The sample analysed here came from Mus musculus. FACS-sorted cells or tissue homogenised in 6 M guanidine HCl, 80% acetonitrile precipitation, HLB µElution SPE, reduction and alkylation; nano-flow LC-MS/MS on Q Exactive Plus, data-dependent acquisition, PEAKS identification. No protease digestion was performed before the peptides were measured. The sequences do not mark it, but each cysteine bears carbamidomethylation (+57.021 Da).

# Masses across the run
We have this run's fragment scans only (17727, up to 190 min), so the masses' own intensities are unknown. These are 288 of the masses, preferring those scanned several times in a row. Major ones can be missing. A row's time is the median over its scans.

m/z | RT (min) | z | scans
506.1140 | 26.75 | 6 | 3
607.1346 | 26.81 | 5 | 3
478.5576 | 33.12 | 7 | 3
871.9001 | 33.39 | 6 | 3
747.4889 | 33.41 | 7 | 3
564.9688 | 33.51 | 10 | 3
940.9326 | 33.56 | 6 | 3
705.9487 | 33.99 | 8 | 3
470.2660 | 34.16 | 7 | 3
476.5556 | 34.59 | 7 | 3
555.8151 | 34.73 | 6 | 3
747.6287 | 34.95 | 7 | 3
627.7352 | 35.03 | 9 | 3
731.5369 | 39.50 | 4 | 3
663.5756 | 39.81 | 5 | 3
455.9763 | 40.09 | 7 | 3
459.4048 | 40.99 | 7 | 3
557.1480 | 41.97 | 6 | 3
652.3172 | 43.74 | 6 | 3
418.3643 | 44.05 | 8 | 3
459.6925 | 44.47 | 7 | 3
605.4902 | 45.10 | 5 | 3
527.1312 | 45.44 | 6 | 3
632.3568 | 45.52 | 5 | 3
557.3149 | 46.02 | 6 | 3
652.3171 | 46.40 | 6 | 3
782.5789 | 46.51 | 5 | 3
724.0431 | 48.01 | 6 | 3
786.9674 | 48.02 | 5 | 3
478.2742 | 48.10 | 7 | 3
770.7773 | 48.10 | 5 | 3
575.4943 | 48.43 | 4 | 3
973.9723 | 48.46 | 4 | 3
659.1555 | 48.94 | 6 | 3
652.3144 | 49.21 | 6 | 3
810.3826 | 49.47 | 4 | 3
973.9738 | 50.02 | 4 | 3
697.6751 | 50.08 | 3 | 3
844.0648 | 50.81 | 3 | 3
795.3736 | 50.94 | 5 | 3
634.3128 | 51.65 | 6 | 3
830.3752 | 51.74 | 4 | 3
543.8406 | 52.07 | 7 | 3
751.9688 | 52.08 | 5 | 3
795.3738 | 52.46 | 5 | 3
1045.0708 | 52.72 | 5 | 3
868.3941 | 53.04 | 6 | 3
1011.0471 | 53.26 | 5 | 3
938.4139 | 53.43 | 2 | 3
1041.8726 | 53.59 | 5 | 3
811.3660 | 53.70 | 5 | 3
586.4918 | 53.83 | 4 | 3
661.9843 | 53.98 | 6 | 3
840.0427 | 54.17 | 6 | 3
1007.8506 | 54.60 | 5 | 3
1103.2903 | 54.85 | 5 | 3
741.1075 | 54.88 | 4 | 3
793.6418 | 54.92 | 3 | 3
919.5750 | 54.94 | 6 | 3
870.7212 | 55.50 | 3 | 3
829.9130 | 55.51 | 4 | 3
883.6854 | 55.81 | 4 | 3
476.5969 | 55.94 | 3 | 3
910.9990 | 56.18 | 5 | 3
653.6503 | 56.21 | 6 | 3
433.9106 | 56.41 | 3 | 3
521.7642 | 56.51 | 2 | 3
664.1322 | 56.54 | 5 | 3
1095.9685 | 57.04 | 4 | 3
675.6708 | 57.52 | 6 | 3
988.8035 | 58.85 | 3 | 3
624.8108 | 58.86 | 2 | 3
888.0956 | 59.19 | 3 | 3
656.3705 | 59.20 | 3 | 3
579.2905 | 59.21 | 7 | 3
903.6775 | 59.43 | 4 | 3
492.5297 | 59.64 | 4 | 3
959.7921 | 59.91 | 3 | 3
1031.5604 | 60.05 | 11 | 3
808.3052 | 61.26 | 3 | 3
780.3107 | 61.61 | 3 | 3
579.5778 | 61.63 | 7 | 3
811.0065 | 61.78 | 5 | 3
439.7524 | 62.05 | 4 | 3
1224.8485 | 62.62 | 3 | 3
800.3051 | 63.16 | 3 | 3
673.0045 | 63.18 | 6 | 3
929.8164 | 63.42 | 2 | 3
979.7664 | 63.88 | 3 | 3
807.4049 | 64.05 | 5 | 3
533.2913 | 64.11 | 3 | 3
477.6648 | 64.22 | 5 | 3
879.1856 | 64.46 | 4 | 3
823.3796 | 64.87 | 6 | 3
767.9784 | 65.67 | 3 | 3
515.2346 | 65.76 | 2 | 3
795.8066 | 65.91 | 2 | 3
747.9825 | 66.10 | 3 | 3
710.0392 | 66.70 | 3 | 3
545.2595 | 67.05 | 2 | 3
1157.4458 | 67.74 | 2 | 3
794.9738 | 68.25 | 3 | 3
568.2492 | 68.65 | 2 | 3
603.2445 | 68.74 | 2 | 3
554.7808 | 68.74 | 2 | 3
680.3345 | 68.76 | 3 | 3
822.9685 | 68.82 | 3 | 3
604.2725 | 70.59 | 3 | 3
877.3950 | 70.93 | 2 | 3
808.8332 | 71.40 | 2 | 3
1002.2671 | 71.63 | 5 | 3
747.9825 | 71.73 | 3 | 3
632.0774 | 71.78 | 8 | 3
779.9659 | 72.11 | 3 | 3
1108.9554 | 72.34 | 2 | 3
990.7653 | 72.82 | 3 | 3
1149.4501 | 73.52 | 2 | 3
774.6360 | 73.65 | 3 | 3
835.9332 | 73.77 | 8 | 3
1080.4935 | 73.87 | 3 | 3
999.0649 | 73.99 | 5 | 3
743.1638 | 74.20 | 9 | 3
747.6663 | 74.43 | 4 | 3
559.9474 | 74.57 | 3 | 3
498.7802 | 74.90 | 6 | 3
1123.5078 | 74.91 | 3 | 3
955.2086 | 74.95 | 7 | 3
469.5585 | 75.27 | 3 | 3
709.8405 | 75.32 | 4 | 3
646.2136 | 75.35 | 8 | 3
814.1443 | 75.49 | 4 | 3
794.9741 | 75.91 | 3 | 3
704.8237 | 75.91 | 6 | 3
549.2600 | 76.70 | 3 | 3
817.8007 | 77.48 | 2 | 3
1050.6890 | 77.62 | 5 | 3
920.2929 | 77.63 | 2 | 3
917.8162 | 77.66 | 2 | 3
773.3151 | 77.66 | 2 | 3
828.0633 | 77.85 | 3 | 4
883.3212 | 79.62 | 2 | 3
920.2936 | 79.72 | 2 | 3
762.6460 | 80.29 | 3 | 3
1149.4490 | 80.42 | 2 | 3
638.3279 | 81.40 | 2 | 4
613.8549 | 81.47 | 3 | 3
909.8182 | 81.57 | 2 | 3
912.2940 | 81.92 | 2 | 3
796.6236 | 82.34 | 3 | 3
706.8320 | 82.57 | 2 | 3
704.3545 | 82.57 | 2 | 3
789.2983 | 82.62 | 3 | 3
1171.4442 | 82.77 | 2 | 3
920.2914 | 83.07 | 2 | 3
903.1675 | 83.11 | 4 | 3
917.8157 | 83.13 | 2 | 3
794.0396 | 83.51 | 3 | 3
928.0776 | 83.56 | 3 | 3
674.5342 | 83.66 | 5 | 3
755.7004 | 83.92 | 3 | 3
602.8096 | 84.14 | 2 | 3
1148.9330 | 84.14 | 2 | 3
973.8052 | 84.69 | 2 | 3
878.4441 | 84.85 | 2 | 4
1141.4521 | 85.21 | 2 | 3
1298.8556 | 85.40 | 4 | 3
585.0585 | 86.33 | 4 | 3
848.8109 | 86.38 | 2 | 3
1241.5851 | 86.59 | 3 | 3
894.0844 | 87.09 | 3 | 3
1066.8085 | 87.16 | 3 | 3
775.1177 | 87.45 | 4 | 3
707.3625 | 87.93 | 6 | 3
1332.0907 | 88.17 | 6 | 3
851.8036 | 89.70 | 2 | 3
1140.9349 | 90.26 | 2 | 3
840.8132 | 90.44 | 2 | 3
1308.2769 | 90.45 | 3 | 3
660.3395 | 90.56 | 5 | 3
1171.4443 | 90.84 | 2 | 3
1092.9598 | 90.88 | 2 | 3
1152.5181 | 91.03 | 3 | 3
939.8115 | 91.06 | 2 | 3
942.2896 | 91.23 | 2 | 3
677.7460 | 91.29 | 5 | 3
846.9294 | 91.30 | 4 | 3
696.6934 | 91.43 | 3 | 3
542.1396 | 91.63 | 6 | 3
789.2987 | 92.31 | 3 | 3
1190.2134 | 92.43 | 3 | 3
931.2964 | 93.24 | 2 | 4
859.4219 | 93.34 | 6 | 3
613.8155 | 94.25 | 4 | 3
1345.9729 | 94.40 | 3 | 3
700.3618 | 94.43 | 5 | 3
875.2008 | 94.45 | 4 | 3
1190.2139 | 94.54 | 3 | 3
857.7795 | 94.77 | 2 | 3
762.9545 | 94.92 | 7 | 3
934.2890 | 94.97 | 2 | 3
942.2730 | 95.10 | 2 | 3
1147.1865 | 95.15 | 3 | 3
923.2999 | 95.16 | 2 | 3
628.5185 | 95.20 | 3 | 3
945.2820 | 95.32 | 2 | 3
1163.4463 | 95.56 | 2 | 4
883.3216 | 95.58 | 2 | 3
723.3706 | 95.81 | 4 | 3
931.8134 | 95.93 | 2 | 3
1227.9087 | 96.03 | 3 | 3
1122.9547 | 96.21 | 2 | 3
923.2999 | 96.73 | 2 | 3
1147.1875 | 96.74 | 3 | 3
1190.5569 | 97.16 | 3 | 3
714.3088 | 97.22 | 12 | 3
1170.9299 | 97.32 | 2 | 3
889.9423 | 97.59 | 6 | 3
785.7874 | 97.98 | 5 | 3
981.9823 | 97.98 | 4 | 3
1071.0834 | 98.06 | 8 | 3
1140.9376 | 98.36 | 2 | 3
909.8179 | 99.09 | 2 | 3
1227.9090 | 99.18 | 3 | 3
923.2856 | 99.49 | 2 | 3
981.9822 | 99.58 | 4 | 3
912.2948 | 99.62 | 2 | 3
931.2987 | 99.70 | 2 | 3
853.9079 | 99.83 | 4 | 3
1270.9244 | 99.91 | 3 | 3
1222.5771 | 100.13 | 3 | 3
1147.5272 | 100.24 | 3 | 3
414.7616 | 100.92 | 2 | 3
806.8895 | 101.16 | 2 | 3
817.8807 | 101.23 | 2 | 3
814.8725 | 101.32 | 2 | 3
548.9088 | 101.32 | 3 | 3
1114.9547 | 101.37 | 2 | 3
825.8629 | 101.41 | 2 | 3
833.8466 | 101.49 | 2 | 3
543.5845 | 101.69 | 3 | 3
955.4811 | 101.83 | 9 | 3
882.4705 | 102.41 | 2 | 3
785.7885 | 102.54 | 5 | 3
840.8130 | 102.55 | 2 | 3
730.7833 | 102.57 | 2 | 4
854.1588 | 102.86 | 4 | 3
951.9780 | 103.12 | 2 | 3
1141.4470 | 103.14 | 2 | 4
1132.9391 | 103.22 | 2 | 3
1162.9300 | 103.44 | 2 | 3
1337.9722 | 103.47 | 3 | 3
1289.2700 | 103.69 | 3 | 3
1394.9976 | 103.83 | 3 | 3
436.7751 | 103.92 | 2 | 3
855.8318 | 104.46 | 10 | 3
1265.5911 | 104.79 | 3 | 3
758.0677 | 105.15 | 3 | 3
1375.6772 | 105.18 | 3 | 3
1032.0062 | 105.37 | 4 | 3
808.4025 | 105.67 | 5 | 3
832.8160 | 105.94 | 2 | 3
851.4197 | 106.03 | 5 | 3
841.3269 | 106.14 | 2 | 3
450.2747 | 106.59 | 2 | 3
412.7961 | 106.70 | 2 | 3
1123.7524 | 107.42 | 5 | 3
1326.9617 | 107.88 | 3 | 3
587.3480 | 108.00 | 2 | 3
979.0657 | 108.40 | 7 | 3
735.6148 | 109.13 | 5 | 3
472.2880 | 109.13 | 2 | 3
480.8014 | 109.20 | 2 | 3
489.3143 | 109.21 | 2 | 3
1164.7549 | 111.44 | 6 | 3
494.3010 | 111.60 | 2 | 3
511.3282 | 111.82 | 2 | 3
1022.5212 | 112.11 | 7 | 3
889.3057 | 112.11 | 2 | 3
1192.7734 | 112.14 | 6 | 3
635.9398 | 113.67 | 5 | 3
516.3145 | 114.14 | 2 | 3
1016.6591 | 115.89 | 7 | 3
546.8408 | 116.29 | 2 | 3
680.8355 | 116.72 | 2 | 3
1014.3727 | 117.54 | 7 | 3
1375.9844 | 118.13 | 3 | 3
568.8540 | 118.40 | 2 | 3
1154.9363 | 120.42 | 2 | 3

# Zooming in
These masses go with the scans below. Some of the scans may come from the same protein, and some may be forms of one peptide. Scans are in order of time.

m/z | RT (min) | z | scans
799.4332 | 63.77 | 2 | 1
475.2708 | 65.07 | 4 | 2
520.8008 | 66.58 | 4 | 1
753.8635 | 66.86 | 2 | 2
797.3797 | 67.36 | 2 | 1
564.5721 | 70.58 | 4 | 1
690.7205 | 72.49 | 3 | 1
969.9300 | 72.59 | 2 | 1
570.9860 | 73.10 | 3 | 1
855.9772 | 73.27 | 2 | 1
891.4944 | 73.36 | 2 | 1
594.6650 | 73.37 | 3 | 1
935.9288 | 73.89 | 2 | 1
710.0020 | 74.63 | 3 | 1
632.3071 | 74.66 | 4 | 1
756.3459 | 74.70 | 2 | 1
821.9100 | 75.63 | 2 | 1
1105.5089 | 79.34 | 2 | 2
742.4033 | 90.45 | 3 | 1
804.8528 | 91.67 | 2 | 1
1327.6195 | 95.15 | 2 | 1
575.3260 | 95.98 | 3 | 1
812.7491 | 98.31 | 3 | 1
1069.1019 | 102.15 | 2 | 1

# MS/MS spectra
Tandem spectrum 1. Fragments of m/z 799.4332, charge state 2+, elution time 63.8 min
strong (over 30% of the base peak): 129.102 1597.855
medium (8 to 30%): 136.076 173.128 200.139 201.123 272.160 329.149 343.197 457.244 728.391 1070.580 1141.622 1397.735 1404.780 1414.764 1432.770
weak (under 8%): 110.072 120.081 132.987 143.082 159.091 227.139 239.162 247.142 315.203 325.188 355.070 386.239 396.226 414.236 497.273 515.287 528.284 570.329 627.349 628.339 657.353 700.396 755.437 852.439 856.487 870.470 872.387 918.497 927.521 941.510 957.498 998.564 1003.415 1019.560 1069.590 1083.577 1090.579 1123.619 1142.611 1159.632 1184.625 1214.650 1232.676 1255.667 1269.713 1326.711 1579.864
Annotation: {"immonium F": 120.08, "immonium Y": 136.08, "internal AA": 143.08, "a2": 173.13, "internal AK": 200.14, "b2": 201.12, "b3": 272.16, "a4": 315.20, "b4-H2O": 325.19, "y2": 329.15, "b4": 343.20, "a5": 386.24, "b5-H2O": 396.23, "b5": 414.24, "y3": 457.24, "b6-H2O": 497.27, "b6": 515.29, "y4": 528.28, "y11++": 628.34, "b8": 700.40, "b10": 957.50, "b11": 1070.58, "y9": 1083.58, "b12-H2O": 1123.62, "b12": 1141.62, "y10": 1184.63, "y11": 1255.67, "b13": 1269.71, "y12": 1326.71, "y13": 1397.74, "a14": 1404.78, "b14-H2O": 1414.76, "b14": 1432.77, "parent": 1597.86}
Putative IDs:
#1 SLAAATGKQELAKYF: secure
From: Somatostatin (Sst, P60041)

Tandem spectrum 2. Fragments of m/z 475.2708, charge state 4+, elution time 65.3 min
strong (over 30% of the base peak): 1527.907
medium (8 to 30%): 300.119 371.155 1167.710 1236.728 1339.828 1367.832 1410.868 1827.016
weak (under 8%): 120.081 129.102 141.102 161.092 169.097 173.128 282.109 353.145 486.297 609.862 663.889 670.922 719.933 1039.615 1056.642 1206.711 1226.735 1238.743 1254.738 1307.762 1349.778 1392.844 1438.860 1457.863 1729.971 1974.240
Annotation: {"immonium F": 120.08, "a2": 141.10, "y2": 161.09, "b2": 169.10, "internal PSD-H2O": 282.11, "internal PSD": 300.12, "b4-H2O": 353.15, "b4": 371.16, "y13": 1527.91, "y15": 1729.97, "y16": 1827.02}
Putative IDs:
#1 APSDPRLRQFLQKSLAA: probable
From: Somatostatin (Sst, P60041)

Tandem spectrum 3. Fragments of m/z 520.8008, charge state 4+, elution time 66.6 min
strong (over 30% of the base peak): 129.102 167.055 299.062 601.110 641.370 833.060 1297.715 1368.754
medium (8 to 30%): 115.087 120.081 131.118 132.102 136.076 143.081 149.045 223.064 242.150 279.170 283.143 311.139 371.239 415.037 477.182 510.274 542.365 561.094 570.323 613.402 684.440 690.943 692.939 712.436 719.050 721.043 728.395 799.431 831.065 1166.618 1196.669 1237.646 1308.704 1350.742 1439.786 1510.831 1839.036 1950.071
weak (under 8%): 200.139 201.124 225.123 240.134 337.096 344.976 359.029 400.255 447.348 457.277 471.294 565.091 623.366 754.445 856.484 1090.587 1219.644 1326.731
Annotation: {"immonium F": 120.08, "y1": 132.10, "immonium Y": 136.08, "b2-NH3": 225.12, "b2": 242.15, "y2": 279.17, "internal KSLA": 400.26, "b4": 457.28, "internal AKYF": 510.27, "y4": 570.32, "y5": 641.37, "a7": 684.44, "b7": 712.44, "y6": 754.45, "y10": 1196.67, "y11": 1297.72, "b13": 1326.73, "y12-H2O": 1350.74, "y12": 1368.75, "y13": 1439.79, "y17": 1839.04, "y18-NH3": 1950.07}
Putative IDs:
#1 LQKSLAAATGKQELAKYFL: secure
From: Somatostatin (Sst, P60041)

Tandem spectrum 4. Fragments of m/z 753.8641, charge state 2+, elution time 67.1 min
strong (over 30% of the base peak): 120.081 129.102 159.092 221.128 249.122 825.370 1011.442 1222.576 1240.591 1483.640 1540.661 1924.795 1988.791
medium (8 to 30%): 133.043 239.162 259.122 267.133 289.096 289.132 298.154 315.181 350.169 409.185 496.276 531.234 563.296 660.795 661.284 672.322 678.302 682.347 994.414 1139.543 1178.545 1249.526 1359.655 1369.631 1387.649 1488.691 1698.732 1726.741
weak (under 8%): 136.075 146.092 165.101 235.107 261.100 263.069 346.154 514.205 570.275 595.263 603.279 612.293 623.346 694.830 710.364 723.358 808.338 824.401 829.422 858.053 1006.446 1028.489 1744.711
Annotation: {"immonium F": 120.08, "immonium C(cam)": 133.04, "immonium W": 159.09, "y2-H2O": 249.12, "a3": 261.10, "y2": 267.13, "b3": 289.10, "internal CK": 289.13, "internal WK": 315.18, "internal GCK": 346.15, "y3-H2O": 350.17, "internal NFF": 409.19, "y4": 496.28, "b5-NH3": 514.21, "b5": 531.23, "internal FWKT": 563.30, "b9++": 570.28, "internal NFFW": 595.26, "b6": 678.30, "b7-NH3": 808.34, "b7": 825.37, "y6": 829.42, "b8-NH3": 994.41, "b8": 1011.44, "b9": 1139.54, "b10-H2O": 1222.58, "b10": 1240.59, "a11": 1359.66, "b11": 1387.65}
Putative IDs:
#1 AGCKNFFWKTFT: secure
From: Somatostatin (Sst, P60041)

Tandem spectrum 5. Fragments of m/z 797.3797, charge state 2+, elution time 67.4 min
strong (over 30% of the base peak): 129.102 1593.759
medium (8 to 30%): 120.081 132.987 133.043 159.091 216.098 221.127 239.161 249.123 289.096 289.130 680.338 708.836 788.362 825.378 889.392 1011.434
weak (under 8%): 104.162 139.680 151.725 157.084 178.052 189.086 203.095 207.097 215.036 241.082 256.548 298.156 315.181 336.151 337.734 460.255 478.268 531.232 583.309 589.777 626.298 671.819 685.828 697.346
Compared with scan 4, the neutral mass is about 87.03 Da heavier. The peaks in common include scan 4's b3, b5, b7 and b8. Shifted by that mass: scan 4's y4 to 583.31 (y5 here).
Annotation: {"immonium F": 120.08, "immonium C(cam)": 133.04, "immonium W": 159.09, "y2-H2O": 189.09, "y2": 207.10, "b3": 289.10, "y3-H2O": 336.15, "internal KTFT": 478.27, "b5": 531.23, "y5": 583.31, "b11-NH3++": 685.83, "parent-H2O++": 788.36, "b7": 825.38, "b8": 1011.43, "parent": 1593.76}
Putative IDs:
#1 AGCKNFFWKTFTS: probable
From: Somatostatin (Sst, P60041)

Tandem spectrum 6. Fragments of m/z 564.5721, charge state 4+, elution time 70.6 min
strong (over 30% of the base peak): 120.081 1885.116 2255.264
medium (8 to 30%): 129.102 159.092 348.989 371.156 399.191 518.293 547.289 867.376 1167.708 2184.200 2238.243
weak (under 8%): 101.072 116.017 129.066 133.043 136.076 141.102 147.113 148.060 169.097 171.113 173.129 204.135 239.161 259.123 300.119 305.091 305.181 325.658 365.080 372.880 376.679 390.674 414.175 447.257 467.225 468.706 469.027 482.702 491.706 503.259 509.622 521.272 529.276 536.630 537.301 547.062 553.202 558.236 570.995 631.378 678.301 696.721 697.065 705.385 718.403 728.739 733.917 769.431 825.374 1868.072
Relative to scan 2, the neutral mass is about 357.21 Da heavier. Shared peaks include that scan's b2 and b4. Moved by the same mass: scan 2's y2 to 518.29 (y6 here), y13 to 1885.12 (y17 here), y16 to 2184.20 (y20 here).
Annotation: {"immonium Q": 101.07, "immonium F": 120.08, "y1-H2O": 129.10, "a2": 141.10, "y1": 147.11, "b2": 169.10, "y2": 204.14, "internal PSD": 300.12, "y3": 305.18, "b4": 371.16, "y5": 447.26, "y6": 518.29, "y7": 631.38, "b12++": 705.39, "y8": 718.40, "y20+++": 728.74, "b13++": 769.43, "y17-NH3": 1868.07, "y17": 1885.12, "y20": 2184.20, "parent": 2255.26}
Putative IDs:
#1 APSDPRLRQFLQKSLAAATGK: secure
From: Somatostatin (Sst, P60041)

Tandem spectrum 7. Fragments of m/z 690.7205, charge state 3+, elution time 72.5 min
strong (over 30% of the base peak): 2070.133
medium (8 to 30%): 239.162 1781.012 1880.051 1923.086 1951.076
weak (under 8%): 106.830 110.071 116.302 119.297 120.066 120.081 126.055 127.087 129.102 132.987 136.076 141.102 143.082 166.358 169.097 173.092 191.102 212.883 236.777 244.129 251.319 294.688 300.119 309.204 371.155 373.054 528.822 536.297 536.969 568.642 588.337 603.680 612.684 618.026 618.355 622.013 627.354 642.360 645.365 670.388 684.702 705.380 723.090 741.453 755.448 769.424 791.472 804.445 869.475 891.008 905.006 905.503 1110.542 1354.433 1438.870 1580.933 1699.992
Compared with scan 2, the neutral mass is about 172.09 Da heavier. The peaks in common include that scan's b2 and b4. Moved by the same mass: that scan's y13 to 1699.99 (y15 here).
Annotation: {"y1": 120.07, "immonium F": 120.08, "a2": 141.10, "b2": 169.10, "y2-H2O": 173.09, "y2": 191.10, "y3-H2O": 244.13, "internal PSD": 300.12, "b4": 371.16, "b12++": 705.38, "b13++": 769.42, "b14-NH3++": 804.45, "b15++": 869.48, "b16++": 905.01, "y15": 1699.99, "b17": 1880.05, "a18": 1923.09, "b18": 1951.08, "parent": 2070.13}
Putative IDs:
#1 APSDPRLRQFLQKSLAAAT: probable
From: Somatostatin (Sst, P60041)

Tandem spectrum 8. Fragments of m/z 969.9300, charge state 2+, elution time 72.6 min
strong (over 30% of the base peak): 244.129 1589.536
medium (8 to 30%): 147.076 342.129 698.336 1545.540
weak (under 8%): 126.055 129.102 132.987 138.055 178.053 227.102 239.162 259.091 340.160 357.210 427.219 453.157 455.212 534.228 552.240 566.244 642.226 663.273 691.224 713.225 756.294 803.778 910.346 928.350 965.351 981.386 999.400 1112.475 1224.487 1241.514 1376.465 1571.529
Annotation: {"y1": 147.08, "b2": 227.10, "y2": 244.13, "internal PNQ": 340.16, "internal PED": 342.13, "y3": 357.21, "y4-NH3": 455.21, "b5-H2O": 552.24, "y6": 698.34, "b8-H2O": 910.35, "b8": 928.35, "b9-H2O": 981.39, "b9": 999.40, "b10": 1112.48, "b11-NH3": 1224.49, "b11": 1241.51}
Putative IDs:
#1 EPNQTENDALEPEDLPQ: secure
From: Somatostatin (Sst, P60041)

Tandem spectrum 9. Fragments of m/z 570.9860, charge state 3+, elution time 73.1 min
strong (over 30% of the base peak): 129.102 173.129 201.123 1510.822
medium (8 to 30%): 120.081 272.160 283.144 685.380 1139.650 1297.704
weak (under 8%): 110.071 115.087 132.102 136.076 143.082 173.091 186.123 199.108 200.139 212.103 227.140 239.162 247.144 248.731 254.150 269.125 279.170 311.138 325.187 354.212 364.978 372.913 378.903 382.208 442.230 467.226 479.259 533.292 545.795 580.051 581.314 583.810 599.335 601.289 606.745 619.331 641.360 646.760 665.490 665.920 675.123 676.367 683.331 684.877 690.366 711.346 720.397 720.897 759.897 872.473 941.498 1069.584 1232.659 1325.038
Relative to scan 1, the neutral mass is about 113.08 Da heavier. Recurring here: that scan's b2 and b3. Shifted by that mass, divided by the ion's charge: that scan's y2 to 442.23 (y3 here), y4 to 641.36 (y5 here), y10 to 1297.70 (y11 here), y11++ to 684.88 (y12++ here), y13 to 1510.82 (y14 here).
Annotation: {"internal AA-CO": 115.09, "immonium F": 120.08, "y1": 132.10, "immonium Y": 136.08, "internal AA": 143.08, "internal AT": 173.09, "a2": 173.13, "internal GK": 186.12, "internal AK": 200.14, "b2": 201.12, "b3-H2O": 254.15, "b3": 272.16, "y2": 279.17, "internal YF-CO": 283.14, "internal YF": 311.14, "b4-H2O": 325.19, "y3": 442.23, "b10++": 479.26, "y5": 641.36, "y12-NH3++": 676.37, "y12++": 684.88, "y13++": 720.40, "y9": 1139.65, "y11": 1297.70, "y14": 1510.82}
Putative IDs:
#1 SLAAATGKQELAKYFL: secure
From: Somatostatin (Sst, P60041)

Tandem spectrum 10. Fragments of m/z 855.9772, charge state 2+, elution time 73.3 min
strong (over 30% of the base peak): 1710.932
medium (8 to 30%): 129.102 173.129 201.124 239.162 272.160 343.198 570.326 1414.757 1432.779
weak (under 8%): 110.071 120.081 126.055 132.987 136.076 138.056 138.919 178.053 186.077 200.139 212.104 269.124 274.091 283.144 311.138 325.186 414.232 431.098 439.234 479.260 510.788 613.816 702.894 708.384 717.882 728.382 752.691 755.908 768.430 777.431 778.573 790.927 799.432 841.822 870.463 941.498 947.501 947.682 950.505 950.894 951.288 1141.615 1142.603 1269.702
The same neutral mass as scan 9, in a different charge state and at about the same time. Recurring here: that scan's b2, b3 and b10++.
Annotation: {"immonium F": 120.08, "immonium Y": 136.08, "a2": 173.13, "b2": 201.12, "b3": 272.16, "b4-H2O": 325.19, "b4": 343.20, "b5": 414.23, "internal KYF": 439.23, "b10++": 479.26, "y4": 570.33, "b14-NH3++": 708.38, "y14++": 755.91, "b12": 1141.62, "b13": 1269.70, "b14-H2O": 1414.76, "b14": 1432.78, "parent": 1710.93}
Putative IDs:
#1 SLAAATGKQELAKYFL: secure
From: Somatostatin (Sst, P60041)

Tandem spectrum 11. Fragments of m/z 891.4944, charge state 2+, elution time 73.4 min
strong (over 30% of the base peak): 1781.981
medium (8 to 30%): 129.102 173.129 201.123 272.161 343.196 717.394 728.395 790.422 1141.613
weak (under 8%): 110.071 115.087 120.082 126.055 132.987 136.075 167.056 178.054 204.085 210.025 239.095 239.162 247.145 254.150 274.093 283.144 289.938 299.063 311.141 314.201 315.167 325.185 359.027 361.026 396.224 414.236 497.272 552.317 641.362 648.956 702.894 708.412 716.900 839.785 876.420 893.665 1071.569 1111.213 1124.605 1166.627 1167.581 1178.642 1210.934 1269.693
Relative to scan 10, the neutral mass is about 71.03 Da heavier. The peaks in common include that scan's b2, b3, b4, b5, b12 and b13. Moved by the same mass: that scan's y4 to 641.36 (y5 here).
Annotation: {"immonium F": 120.08, "immonium Y": 136.08, "a2": 173.13, "b2": 201.12, "b3-H2O": 254.15, "b3": 272.16, "internal AAAT": 315.17, "b4-H2O": 325.19, "b4": 343.20, "b5-H2O": 396.22, "b5": 414.24, "b6-H2O": 497.27, "internal KYFL": 552.32, "y5": 641.36, "b14++": 716.90, "b15++": 790.42, "b12-NH3": 1124.61, "b12": 1141.61, "b13": 1269.69, "parent": 1781.98}
Putative IDs:
#1 SLAAATGKQELAKYFLA: secure
From: Somatostatin (Sst, P60041)

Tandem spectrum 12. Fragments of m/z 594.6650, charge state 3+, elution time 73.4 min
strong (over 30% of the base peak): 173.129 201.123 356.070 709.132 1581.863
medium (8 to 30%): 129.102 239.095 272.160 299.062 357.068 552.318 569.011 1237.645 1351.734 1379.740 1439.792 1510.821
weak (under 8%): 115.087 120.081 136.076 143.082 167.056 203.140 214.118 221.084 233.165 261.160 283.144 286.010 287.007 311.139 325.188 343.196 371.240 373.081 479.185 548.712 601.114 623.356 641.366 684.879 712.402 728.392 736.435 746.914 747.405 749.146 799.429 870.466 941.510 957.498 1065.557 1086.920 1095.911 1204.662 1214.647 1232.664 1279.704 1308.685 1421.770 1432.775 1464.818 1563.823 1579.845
Same neutral mass as scan 11, in a different charge state and at about the same time. Shared peaks include scan 11's b2, b3, b4 and y5.
Annotation: {"internal AA-CO": 115.09, "immonium F": 120.08, "immonium Y": 136.08, "internal AA": 143.08, "a2": 173.13, "b2": 201.12, "y2": 203.14, "internal AAA": 214.12, "internal FL-CO": 233.17, "internal FL": 261.16, "b3": 272.16, "internal YF-CO": 283.14, "internal YF": 311.14, "b4-H2O": 325.19, "b4": 343.20, "internal KYFL": 552.32, "y5": 641.37, "y12++": 684.88, "y6": 712.40, "y14-H2O++": 746.91, "y14-NH3++": 747.41, "b10": 957.50, "y9-NH3": 1065.56, "y12-NH3": 1351.73, "y13-H2O": 1421.77, "b14": 1432.78, "y13": 1439.79, "y14": 1510.82, "b15": 1579.85, "y15": 1581.86}
Putative IDs:
#1 SLAAATGKQELAKYFLA: secure
From: Somatostatin (Sst, P60041)

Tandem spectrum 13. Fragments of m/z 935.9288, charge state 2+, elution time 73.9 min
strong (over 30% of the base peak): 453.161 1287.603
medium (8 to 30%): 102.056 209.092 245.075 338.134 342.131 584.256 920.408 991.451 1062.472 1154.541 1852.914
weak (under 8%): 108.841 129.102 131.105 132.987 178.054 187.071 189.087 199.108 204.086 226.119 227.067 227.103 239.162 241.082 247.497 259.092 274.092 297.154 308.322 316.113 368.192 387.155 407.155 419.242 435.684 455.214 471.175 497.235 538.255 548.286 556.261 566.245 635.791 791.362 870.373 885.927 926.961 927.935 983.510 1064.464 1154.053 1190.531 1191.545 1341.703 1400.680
Annotation: {"a1": 102.06, "a2": 199.11, "b2-H2O": 209.09, "internal PQ": 226.12, "internal ED-H2O": 227.07, "b2": 227.10, "internal ED": 245.08, "internal PQA": 297.15, "b3-H2O": 338.13, "internal PED": 342.13, "internal PQAA": 368.19, "y3": 419.24, "b4-H2O": 453.16, "internal PEDL": 455.21, "b4": 471.18, "internal PQAAE": 497.24, "y4": 548.29, "a5": 556.26, "b5-H2O": 566.25, "b5": 584.26, "y11-NH3++": 635.79, "y6": 791.36, "b15++": 870.37, "y7": 920.41, "y8": 991.45, "y9": 1062.47, "y10": 1190.53, "y10 M+1": 1191.55, "y11": 1287.60, "y12": 1400.68}
Putative IDs:
#1 EPEDLPQAAEQDEMRL: secure
From: Somatostatin (Sst, P60041)

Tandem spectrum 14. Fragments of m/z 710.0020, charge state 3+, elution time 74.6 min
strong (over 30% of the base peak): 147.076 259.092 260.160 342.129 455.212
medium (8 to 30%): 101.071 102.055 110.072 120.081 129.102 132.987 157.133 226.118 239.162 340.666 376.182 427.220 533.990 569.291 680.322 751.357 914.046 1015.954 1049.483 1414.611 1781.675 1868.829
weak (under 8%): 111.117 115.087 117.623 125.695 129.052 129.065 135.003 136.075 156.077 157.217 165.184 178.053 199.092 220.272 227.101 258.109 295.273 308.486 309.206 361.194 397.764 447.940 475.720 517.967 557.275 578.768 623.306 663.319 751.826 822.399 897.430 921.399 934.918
Annotation: {"immonium Q": 101.07, "immonium E": 102.06, "y1-H2O": 129.07, "y1": 147.08, "internal PQ": 226.12, "b2": 227.10, "internal EQ": 258.11, "y2": 260.16, "b3": 342.13, "a4": 427.22, "b4": 455.21, "b6": 680.32, "b7": 751.36, "b8": 822.40, "b16++": 934.92, "y8": 1049.48, "b16": 1868.83}
Putative IDs:
#1 PEDLPQAAEQDEM(ox)RLELQ: secure
From: Somatostatin (Sst, P60041)

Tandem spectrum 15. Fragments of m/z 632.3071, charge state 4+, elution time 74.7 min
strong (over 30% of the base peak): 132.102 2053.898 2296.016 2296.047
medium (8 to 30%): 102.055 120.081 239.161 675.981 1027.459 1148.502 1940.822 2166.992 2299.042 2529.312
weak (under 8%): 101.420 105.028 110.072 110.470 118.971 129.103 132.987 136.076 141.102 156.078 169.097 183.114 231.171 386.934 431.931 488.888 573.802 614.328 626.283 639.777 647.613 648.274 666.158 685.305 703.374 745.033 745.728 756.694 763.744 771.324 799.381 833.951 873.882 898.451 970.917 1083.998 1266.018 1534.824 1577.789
Annotation: {"immonium E": 102.06, "immonium H": 110.07, "y1": 132.10, "a2": 141.10, "b2": 169.10, "y2": 231.17, "b16+++": 647.61, "b17+++": 685.31, "b16++": 970.92, "b17++": 1027.46, "b18++": 1084.00, "b10": 1148.50, "b16": 1940.82, "b17": 2053.90, "b18": 2166.99, "b19": 2296.05}
Putative IDs:
#1 APVDNRDHNEEM(ox)VTRCIIEVL: probable
From: Secretogranin-1 (Chgb, P16014)

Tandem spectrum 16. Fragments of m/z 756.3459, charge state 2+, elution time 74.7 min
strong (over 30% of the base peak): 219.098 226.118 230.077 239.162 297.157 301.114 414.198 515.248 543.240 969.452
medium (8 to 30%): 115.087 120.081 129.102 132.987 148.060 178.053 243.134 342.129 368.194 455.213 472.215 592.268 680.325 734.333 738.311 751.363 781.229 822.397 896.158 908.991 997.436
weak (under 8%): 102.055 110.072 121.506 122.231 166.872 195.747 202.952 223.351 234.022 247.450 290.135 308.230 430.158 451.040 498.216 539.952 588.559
Annotation: {"immonium E": 102.06, "y1": 148.06, "y2": 219.10, "internal PQ": 226.12, "b2": 230.08, "internal LE": 243.13, "y3": 290.14, "internal PQA": 297.16, "b3": 301.11, "internal PED": 342.13, "internal PQAA": 368.19, "b4": 414.20, "internal PEDL": 455.21, "y5-NH3": 498.22, "y5": 515.25, "b5": 543.24, "internal PEDLPQ": 680.33, "y9": 969.45}
Putative IDs:
#1 NDALEPEDLPQAAE: secure
From: Somatostatin (Sst, P60041)

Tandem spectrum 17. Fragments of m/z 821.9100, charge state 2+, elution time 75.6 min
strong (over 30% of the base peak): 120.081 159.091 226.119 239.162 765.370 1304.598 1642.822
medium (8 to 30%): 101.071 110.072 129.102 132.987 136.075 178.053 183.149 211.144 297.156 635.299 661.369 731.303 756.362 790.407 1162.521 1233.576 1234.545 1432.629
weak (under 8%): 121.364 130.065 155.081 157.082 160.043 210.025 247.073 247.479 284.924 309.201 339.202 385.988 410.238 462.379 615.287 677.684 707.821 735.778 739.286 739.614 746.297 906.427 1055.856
Annotation: {"immonium Q": 101.07, "a2": 183.15, "b2": 211.14, "internal PQA": 297.16, "b3": 339.20, "b4": 410.24, "b11++": 635.30, "y5": 661.37, "b13++": 756.36, "y13++": 765.37, "y6": 790.41, "y9": 1162.52, "y10": 1233.58, "y11": 1304.60}
Putative IDs:
#1 LPQAAEQDEMRLEL: secure
From: Somatostatin (Sst, P60041)

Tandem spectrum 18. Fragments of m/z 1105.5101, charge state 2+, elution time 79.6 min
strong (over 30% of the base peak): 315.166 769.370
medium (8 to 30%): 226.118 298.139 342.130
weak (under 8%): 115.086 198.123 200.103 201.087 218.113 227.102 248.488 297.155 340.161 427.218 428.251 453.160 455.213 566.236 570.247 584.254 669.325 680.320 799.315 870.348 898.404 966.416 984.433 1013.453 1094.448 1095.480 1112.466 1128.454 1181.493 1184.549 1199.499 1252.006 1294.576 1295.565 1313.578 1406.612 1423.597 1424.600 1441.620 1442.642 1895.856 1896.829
Annotation: {"internal PQ-CO": 198.12, "y2-H2O": 200.10, "y2-NH3": 201.09, "y2": 218.11, "internal PQ": 226.12, "internal EP": 227.10, "y3-H2O": 297.16, "y3-NH3": 298.14, "y3": 315.17, "internal PNQ": 340.16, "internal PED": 342.13, "b4": 427.22, "y4": 428.25, "internal PEDL": 455.21, "b6": 669.33, "internal PEDLPQ": 680.32, "y7": 769.37, "y8": 898.40, "b9": 1013.45, "b11-H2O": 1181.49, "b12-H2O": 1294.58, "b12-NH3": 1295.57, "b13-NH3": 1424.60, "b17": 1895.86}
Putative IDs:
#1 LSEPNQTENDALEPEDLPQA: probable
From: Somatostatin (Sst, P60041)

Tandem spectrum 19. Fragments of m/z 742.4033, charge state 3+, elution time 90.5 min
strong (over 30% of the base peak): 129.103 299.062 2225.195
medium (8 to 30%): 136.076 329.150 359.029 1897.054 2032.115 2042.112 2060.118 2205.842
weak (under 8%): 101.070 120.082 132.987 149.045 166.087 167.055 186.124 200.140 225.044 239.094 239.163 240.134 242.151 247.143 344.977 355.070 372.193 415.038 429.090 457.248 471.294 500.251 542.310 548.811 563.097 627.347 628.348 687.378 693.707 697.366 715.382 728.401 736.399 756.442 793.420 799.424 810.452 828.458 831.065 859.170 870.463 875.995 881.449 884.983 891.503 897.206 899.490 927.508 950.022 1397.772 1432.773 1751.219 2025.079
Relative to scan 1, this peptide measures about 627.34 Da heavier. Shared peaks include scan 1's y2 and y3. Moved by the same mass: scan 1's b2 to 828.46 (b7 here), b3 to 899.49 (b8 here), b13 to 1897.05 (b18 here), b14 to 2060.12 (b19 here).
Annotation: {"immonium Q": 101.07, "immonium F": 120.08, "immonium Y": 136.08, "y1": 166.09, "y2": 329.15, "b3": 372.19, "y3": 457.25, "b4": 500.25, "b5": 628.35, "a6": 687.38, "b6-H2O": 697.37, "b6": 715.38, "b14++": 728.40, "parent-H2O+++": 736.40, "y15++": 799.42, "b7-H2O": 810.45, "b7": 828.46, "y7-NH3": 881.45, "b17++": 884.98, "b8": 899.49, "y17++": 927.51, "b18": 1897.05, "a19": 2032.12, "b19-H2O": 2042.11, "b19": 2060.12, "parent": 2225.20}
Putative IDs:
#1 (pyro)-QFLQKSLAAATGKQELAKYF: secure
From: Somatostatin (Sst, P60041)

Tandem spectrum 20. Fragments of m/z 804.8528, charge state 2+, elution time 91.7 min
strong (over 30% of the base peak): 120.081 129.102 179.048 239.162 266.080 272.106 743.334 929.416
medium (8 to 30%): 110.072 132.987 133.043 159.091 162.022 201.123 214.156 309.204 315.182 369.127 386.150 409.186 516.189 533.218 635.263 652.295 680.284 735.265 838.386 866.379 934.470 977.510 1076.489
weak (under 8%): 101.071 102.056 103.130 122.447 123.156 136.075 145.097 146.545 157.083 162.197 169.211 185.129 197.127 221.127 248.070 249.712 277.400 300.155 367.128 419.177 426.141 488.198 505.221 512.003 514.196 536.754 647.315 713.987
Annotation: {"immonium Q": 101.07, "immonium F": 120.08, "immonium W": 159.09, "b3": 419.18, "a4": 505.22, "b4-NH3": 516.19, "b4": 533.22, "a5": 652.30, "b5": 680.28, "a7": 838.39, "b7": 866.38, "y8": 929.42, "y9": 1076.49}
Putative IDs:
#1 TWMNFVSFFQGMN: uncertain
From: E3 ubiquitin-protein ligase UBR3 (Ubr3, Q5U430), if the peptide is right

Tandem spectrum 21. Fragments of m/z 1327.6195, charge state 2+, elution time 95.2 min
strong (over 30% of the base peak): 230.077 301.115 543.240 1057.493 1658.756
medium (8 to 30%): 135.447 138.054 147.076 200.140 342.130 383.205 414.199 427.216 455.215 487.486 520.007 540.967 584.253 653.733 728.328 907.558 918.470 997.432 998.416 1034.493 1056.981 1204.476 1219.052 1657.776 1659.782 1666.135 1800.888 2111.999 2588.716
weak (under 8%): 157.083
Against scan 16, this peptide measures about 1142.55 Da heavier. Shared peaks include scan 16's b2, b3, b4 and b5. Shifted by that mass: that scan's y5 to 1657.78 (y14 here), y9 to 2112.00 (y18 here).
Annotation: {"y1": 147.08, "b2": 230.08, "b3": 301.12, "internal PED": 342.13, "b4": 414.20, "internal PEDL": 455.22, "b5": 543.24, "y7": 918.47, "y14": 1657.78, "y18": 2112.00}
Putative IDs:
#1 NDALEPEDLPQAAEQDEMRLELQ: probable
From: Somatostatin (Sst, P60041)

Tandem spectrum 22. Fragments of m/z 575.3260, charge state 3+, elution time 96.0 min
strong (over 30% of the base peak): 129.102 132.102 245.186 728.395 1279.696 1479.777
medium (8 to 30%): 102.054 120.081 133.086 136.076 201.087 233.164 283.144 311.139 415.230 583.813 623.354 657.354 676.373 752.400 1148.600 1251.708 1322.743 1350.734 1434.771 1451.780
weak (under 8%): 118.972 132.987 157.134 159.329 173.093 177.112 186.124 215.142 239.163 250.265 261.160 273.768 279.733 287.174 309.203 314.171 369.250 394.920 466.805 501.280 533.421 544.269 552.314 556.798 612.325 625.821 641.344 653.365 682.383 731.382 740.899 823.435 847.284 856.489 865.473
Annotation: {"immonium E": 102.05, "immonium F": 120.08, "y1": 132.10, "immonium Y": 136.08, "internal AE-CO": 173.09, "internal GK": 186.12, "internal AE": 201.09, "internal FL-CO": 233.16, "y2": 245.19, "internal FL": 261.16, "internal YF-CO": 283.14, "b3": 287.17, "internal YF": 311.14, "internal ELA": 314.17, "b4": 415.23, "b9-H2O++": 501.28, "b5": 544.27, "internal KYFL": 552.31, "b10++": 583.81, "b6": 657.35, "b7": 728.40, "b13-H2O++": 731.38, "b8": 856.49, "b10-H2O": 1148.60, "a11": 1251.71, "b11": 1279.70, "a12": 1322.74, "b12": 1350.73, "a13": 1451.78, "b13": 1479.78}
Putative IDs:
#1 TGKQELAKYFLAELL: secure
From: Somatostatin (Sst, P60041)

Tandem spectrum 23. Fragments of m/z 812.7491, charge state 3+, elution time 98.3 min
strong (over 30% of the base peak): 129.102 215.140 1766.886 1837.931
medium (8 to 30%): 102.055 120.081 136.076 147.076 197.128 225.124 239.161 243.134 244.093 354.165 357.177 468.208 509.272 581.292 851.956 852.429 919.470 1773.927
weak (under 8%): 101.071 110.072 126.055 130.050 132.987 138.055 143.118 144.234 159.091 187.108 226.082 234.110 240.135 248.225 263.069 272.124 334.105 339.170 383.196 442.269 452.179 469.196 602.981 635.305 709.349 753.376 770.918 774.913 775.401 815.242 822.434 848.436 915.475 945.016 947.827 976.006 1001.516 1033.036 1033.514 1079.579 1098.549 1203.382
Annotation: {"immonium Q": 101.07, "a1": 102.06, "immonium F": 120.08, "y1-NH3": 130.05, "y1": 147.08, "a2": 215.14, "b2-H2O": 225.12, "internal EN-H2O": 226.08, "y2": 234.11, "b2": 243.13, "internal EN": 244.09, "internal M(ox)D": 263.07, "internal AM(ox)D": 334.11, "b3-H2O": 354.17, "internal LEN": 357.18, "b4-H2O": 468.21, "b4-NH3": 469.20, "y4": 509.27, "b5-H2O": 581.29, "y6": 709.35, "y13++": 774.91, "y7": 822.43, "y14++": 848.44, "y16++": 919.47, "y17++": 976.01, "y18++": 1033.04, "y15": 1766.89, "y16-CH4SO": 1773.93, "y16": 1837.93}
Putative IDs:
#1 ELENLAAM(ox)DLELQKIAEKFSQ: secure
From: Secretogranin-1 (Chgb, P16014)

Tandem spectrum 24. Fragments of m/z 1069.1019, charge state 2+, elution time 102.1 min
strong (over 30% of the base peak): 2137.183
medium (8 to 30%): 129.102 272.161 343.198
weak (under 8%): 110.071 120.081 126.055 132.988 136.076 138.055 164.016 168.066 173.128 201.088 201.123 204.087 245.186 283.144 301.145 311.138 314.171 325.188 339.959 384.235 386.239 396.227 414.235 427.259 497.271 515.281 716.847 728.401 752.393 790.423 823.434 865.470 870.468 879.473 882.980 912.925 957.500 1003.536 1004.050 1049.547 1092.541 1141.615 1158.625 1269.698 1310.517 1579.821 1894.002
Compared with scan 11, the neutral mass is about 355.21 Da heavier. The peaks in common include scan 11's b2, b3, b4, b5, b12, b13 and b15++.
Annotation: {"immonium F": 120.08, "immonium Y": 136.08, "a2": 173.13, "b2": 201.12, "y2": 245.19, "b3": 272.16, "internal ELA": 314.17, "b4-H2O": 325.19, "b4": 343.20, "a5": 386.24, "b5-H2O": 396.23, "b5": 414.24, "y4-H2O": 427.26, "b6-H2O": 497.27, "b6": 515.28, "b15++": 790.42, "b10": 957.50, "b19++": 1003.54, "b12": 1141.62, "b13": 1269.70, "b15": 1579.82, "parent": 2137.18}
Putative IDs:
#1 SLAAATGKQELAKYFLAELL: secure
From: Somatostatin (Sst, P60041)

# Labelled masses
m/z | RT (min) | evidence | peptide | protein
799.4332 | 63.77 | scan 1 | SLAAATGKQELAKYF | Sst
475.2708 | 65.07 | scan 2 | APSDPRLRQFLQKSLAA | Sst
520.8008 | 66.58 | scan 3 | LQKSLAAATGKQELAKYFL | Sst
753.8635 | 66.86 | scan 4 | AGCKNFFWKTFT | Sst
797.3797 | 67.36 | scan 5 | AGCKNFFWKTFTS | Sst
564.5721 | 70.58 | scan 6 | APSDPRLRQFLQKSLAAATGK | Sst
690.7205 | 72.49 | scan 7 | APSDPRLRQFLQKSLAAAT | Sst
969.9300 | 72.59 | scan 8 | EPNQTENDALEPEDLPQ | Sst
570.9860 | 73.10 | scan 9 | SLAAATGKQELAKYFL | Sst
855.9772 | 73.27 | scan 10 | SLAAATGKQELAKYFL | Sst
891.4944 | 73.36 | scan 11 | SLAAATGKQELAKYFLA | Sst
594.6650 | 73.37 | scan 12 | SLAAATGKQELAKYFLA | Sst
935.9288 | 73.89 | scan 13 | EPEDLPQAAEQDEMRL | Sst
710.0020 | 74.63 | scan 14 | PEDLPQAAEQDEM(ox)RLELQ | Sst
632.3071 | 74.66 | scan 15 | APVDNRDHNEEM(ox)VTRCIIEVL | Chgb
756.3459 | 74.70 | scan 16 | NDALEPEDLPQAAE | Sst
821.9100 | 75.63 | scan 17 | LPQAAEQDEMRLEL | Sst
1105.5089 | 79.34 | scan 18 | LSEPNQTENDALEPEDLPQA | Sst
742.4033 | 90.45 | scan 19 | (pyro)-QFLQKSLAAATGKQELAKYF | Sst
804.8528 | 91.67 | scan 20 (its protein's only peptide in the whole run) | TWMNFVSFFQGMN (uncertain) | Ubr3, if the peptide is right (rests on one peptide)
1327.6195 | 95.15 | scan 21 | NDALEPEDLPQAAEQDEMRLELQ | Sst
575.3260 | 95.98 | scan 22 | TGKQELAKYFLAELL | Sst
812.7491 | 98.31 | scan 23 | ELENLAAM(ox)DLELQKIAEKFSQ | Chgb
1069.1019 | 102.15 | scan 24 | SLAAATGKQELAKYFLAELL | Sst

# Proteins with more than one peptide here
- Scans 1, 2, 3, 4, 5, 6, 7, 8, 9, 10, 11, 12, 13, 14, 16, 17, 18, 19, 21, 22 and 24: 19 peptides of Somatostatin (Sst, P60041). These scans cover residues 25-87 and 103-115 of its 116 residues.
- Scans 15 and 23: 2 peptides of Secretogranin-1 (Chgb, P16014). These scans cover residues 21-41 and 655-675 of its 677 residues.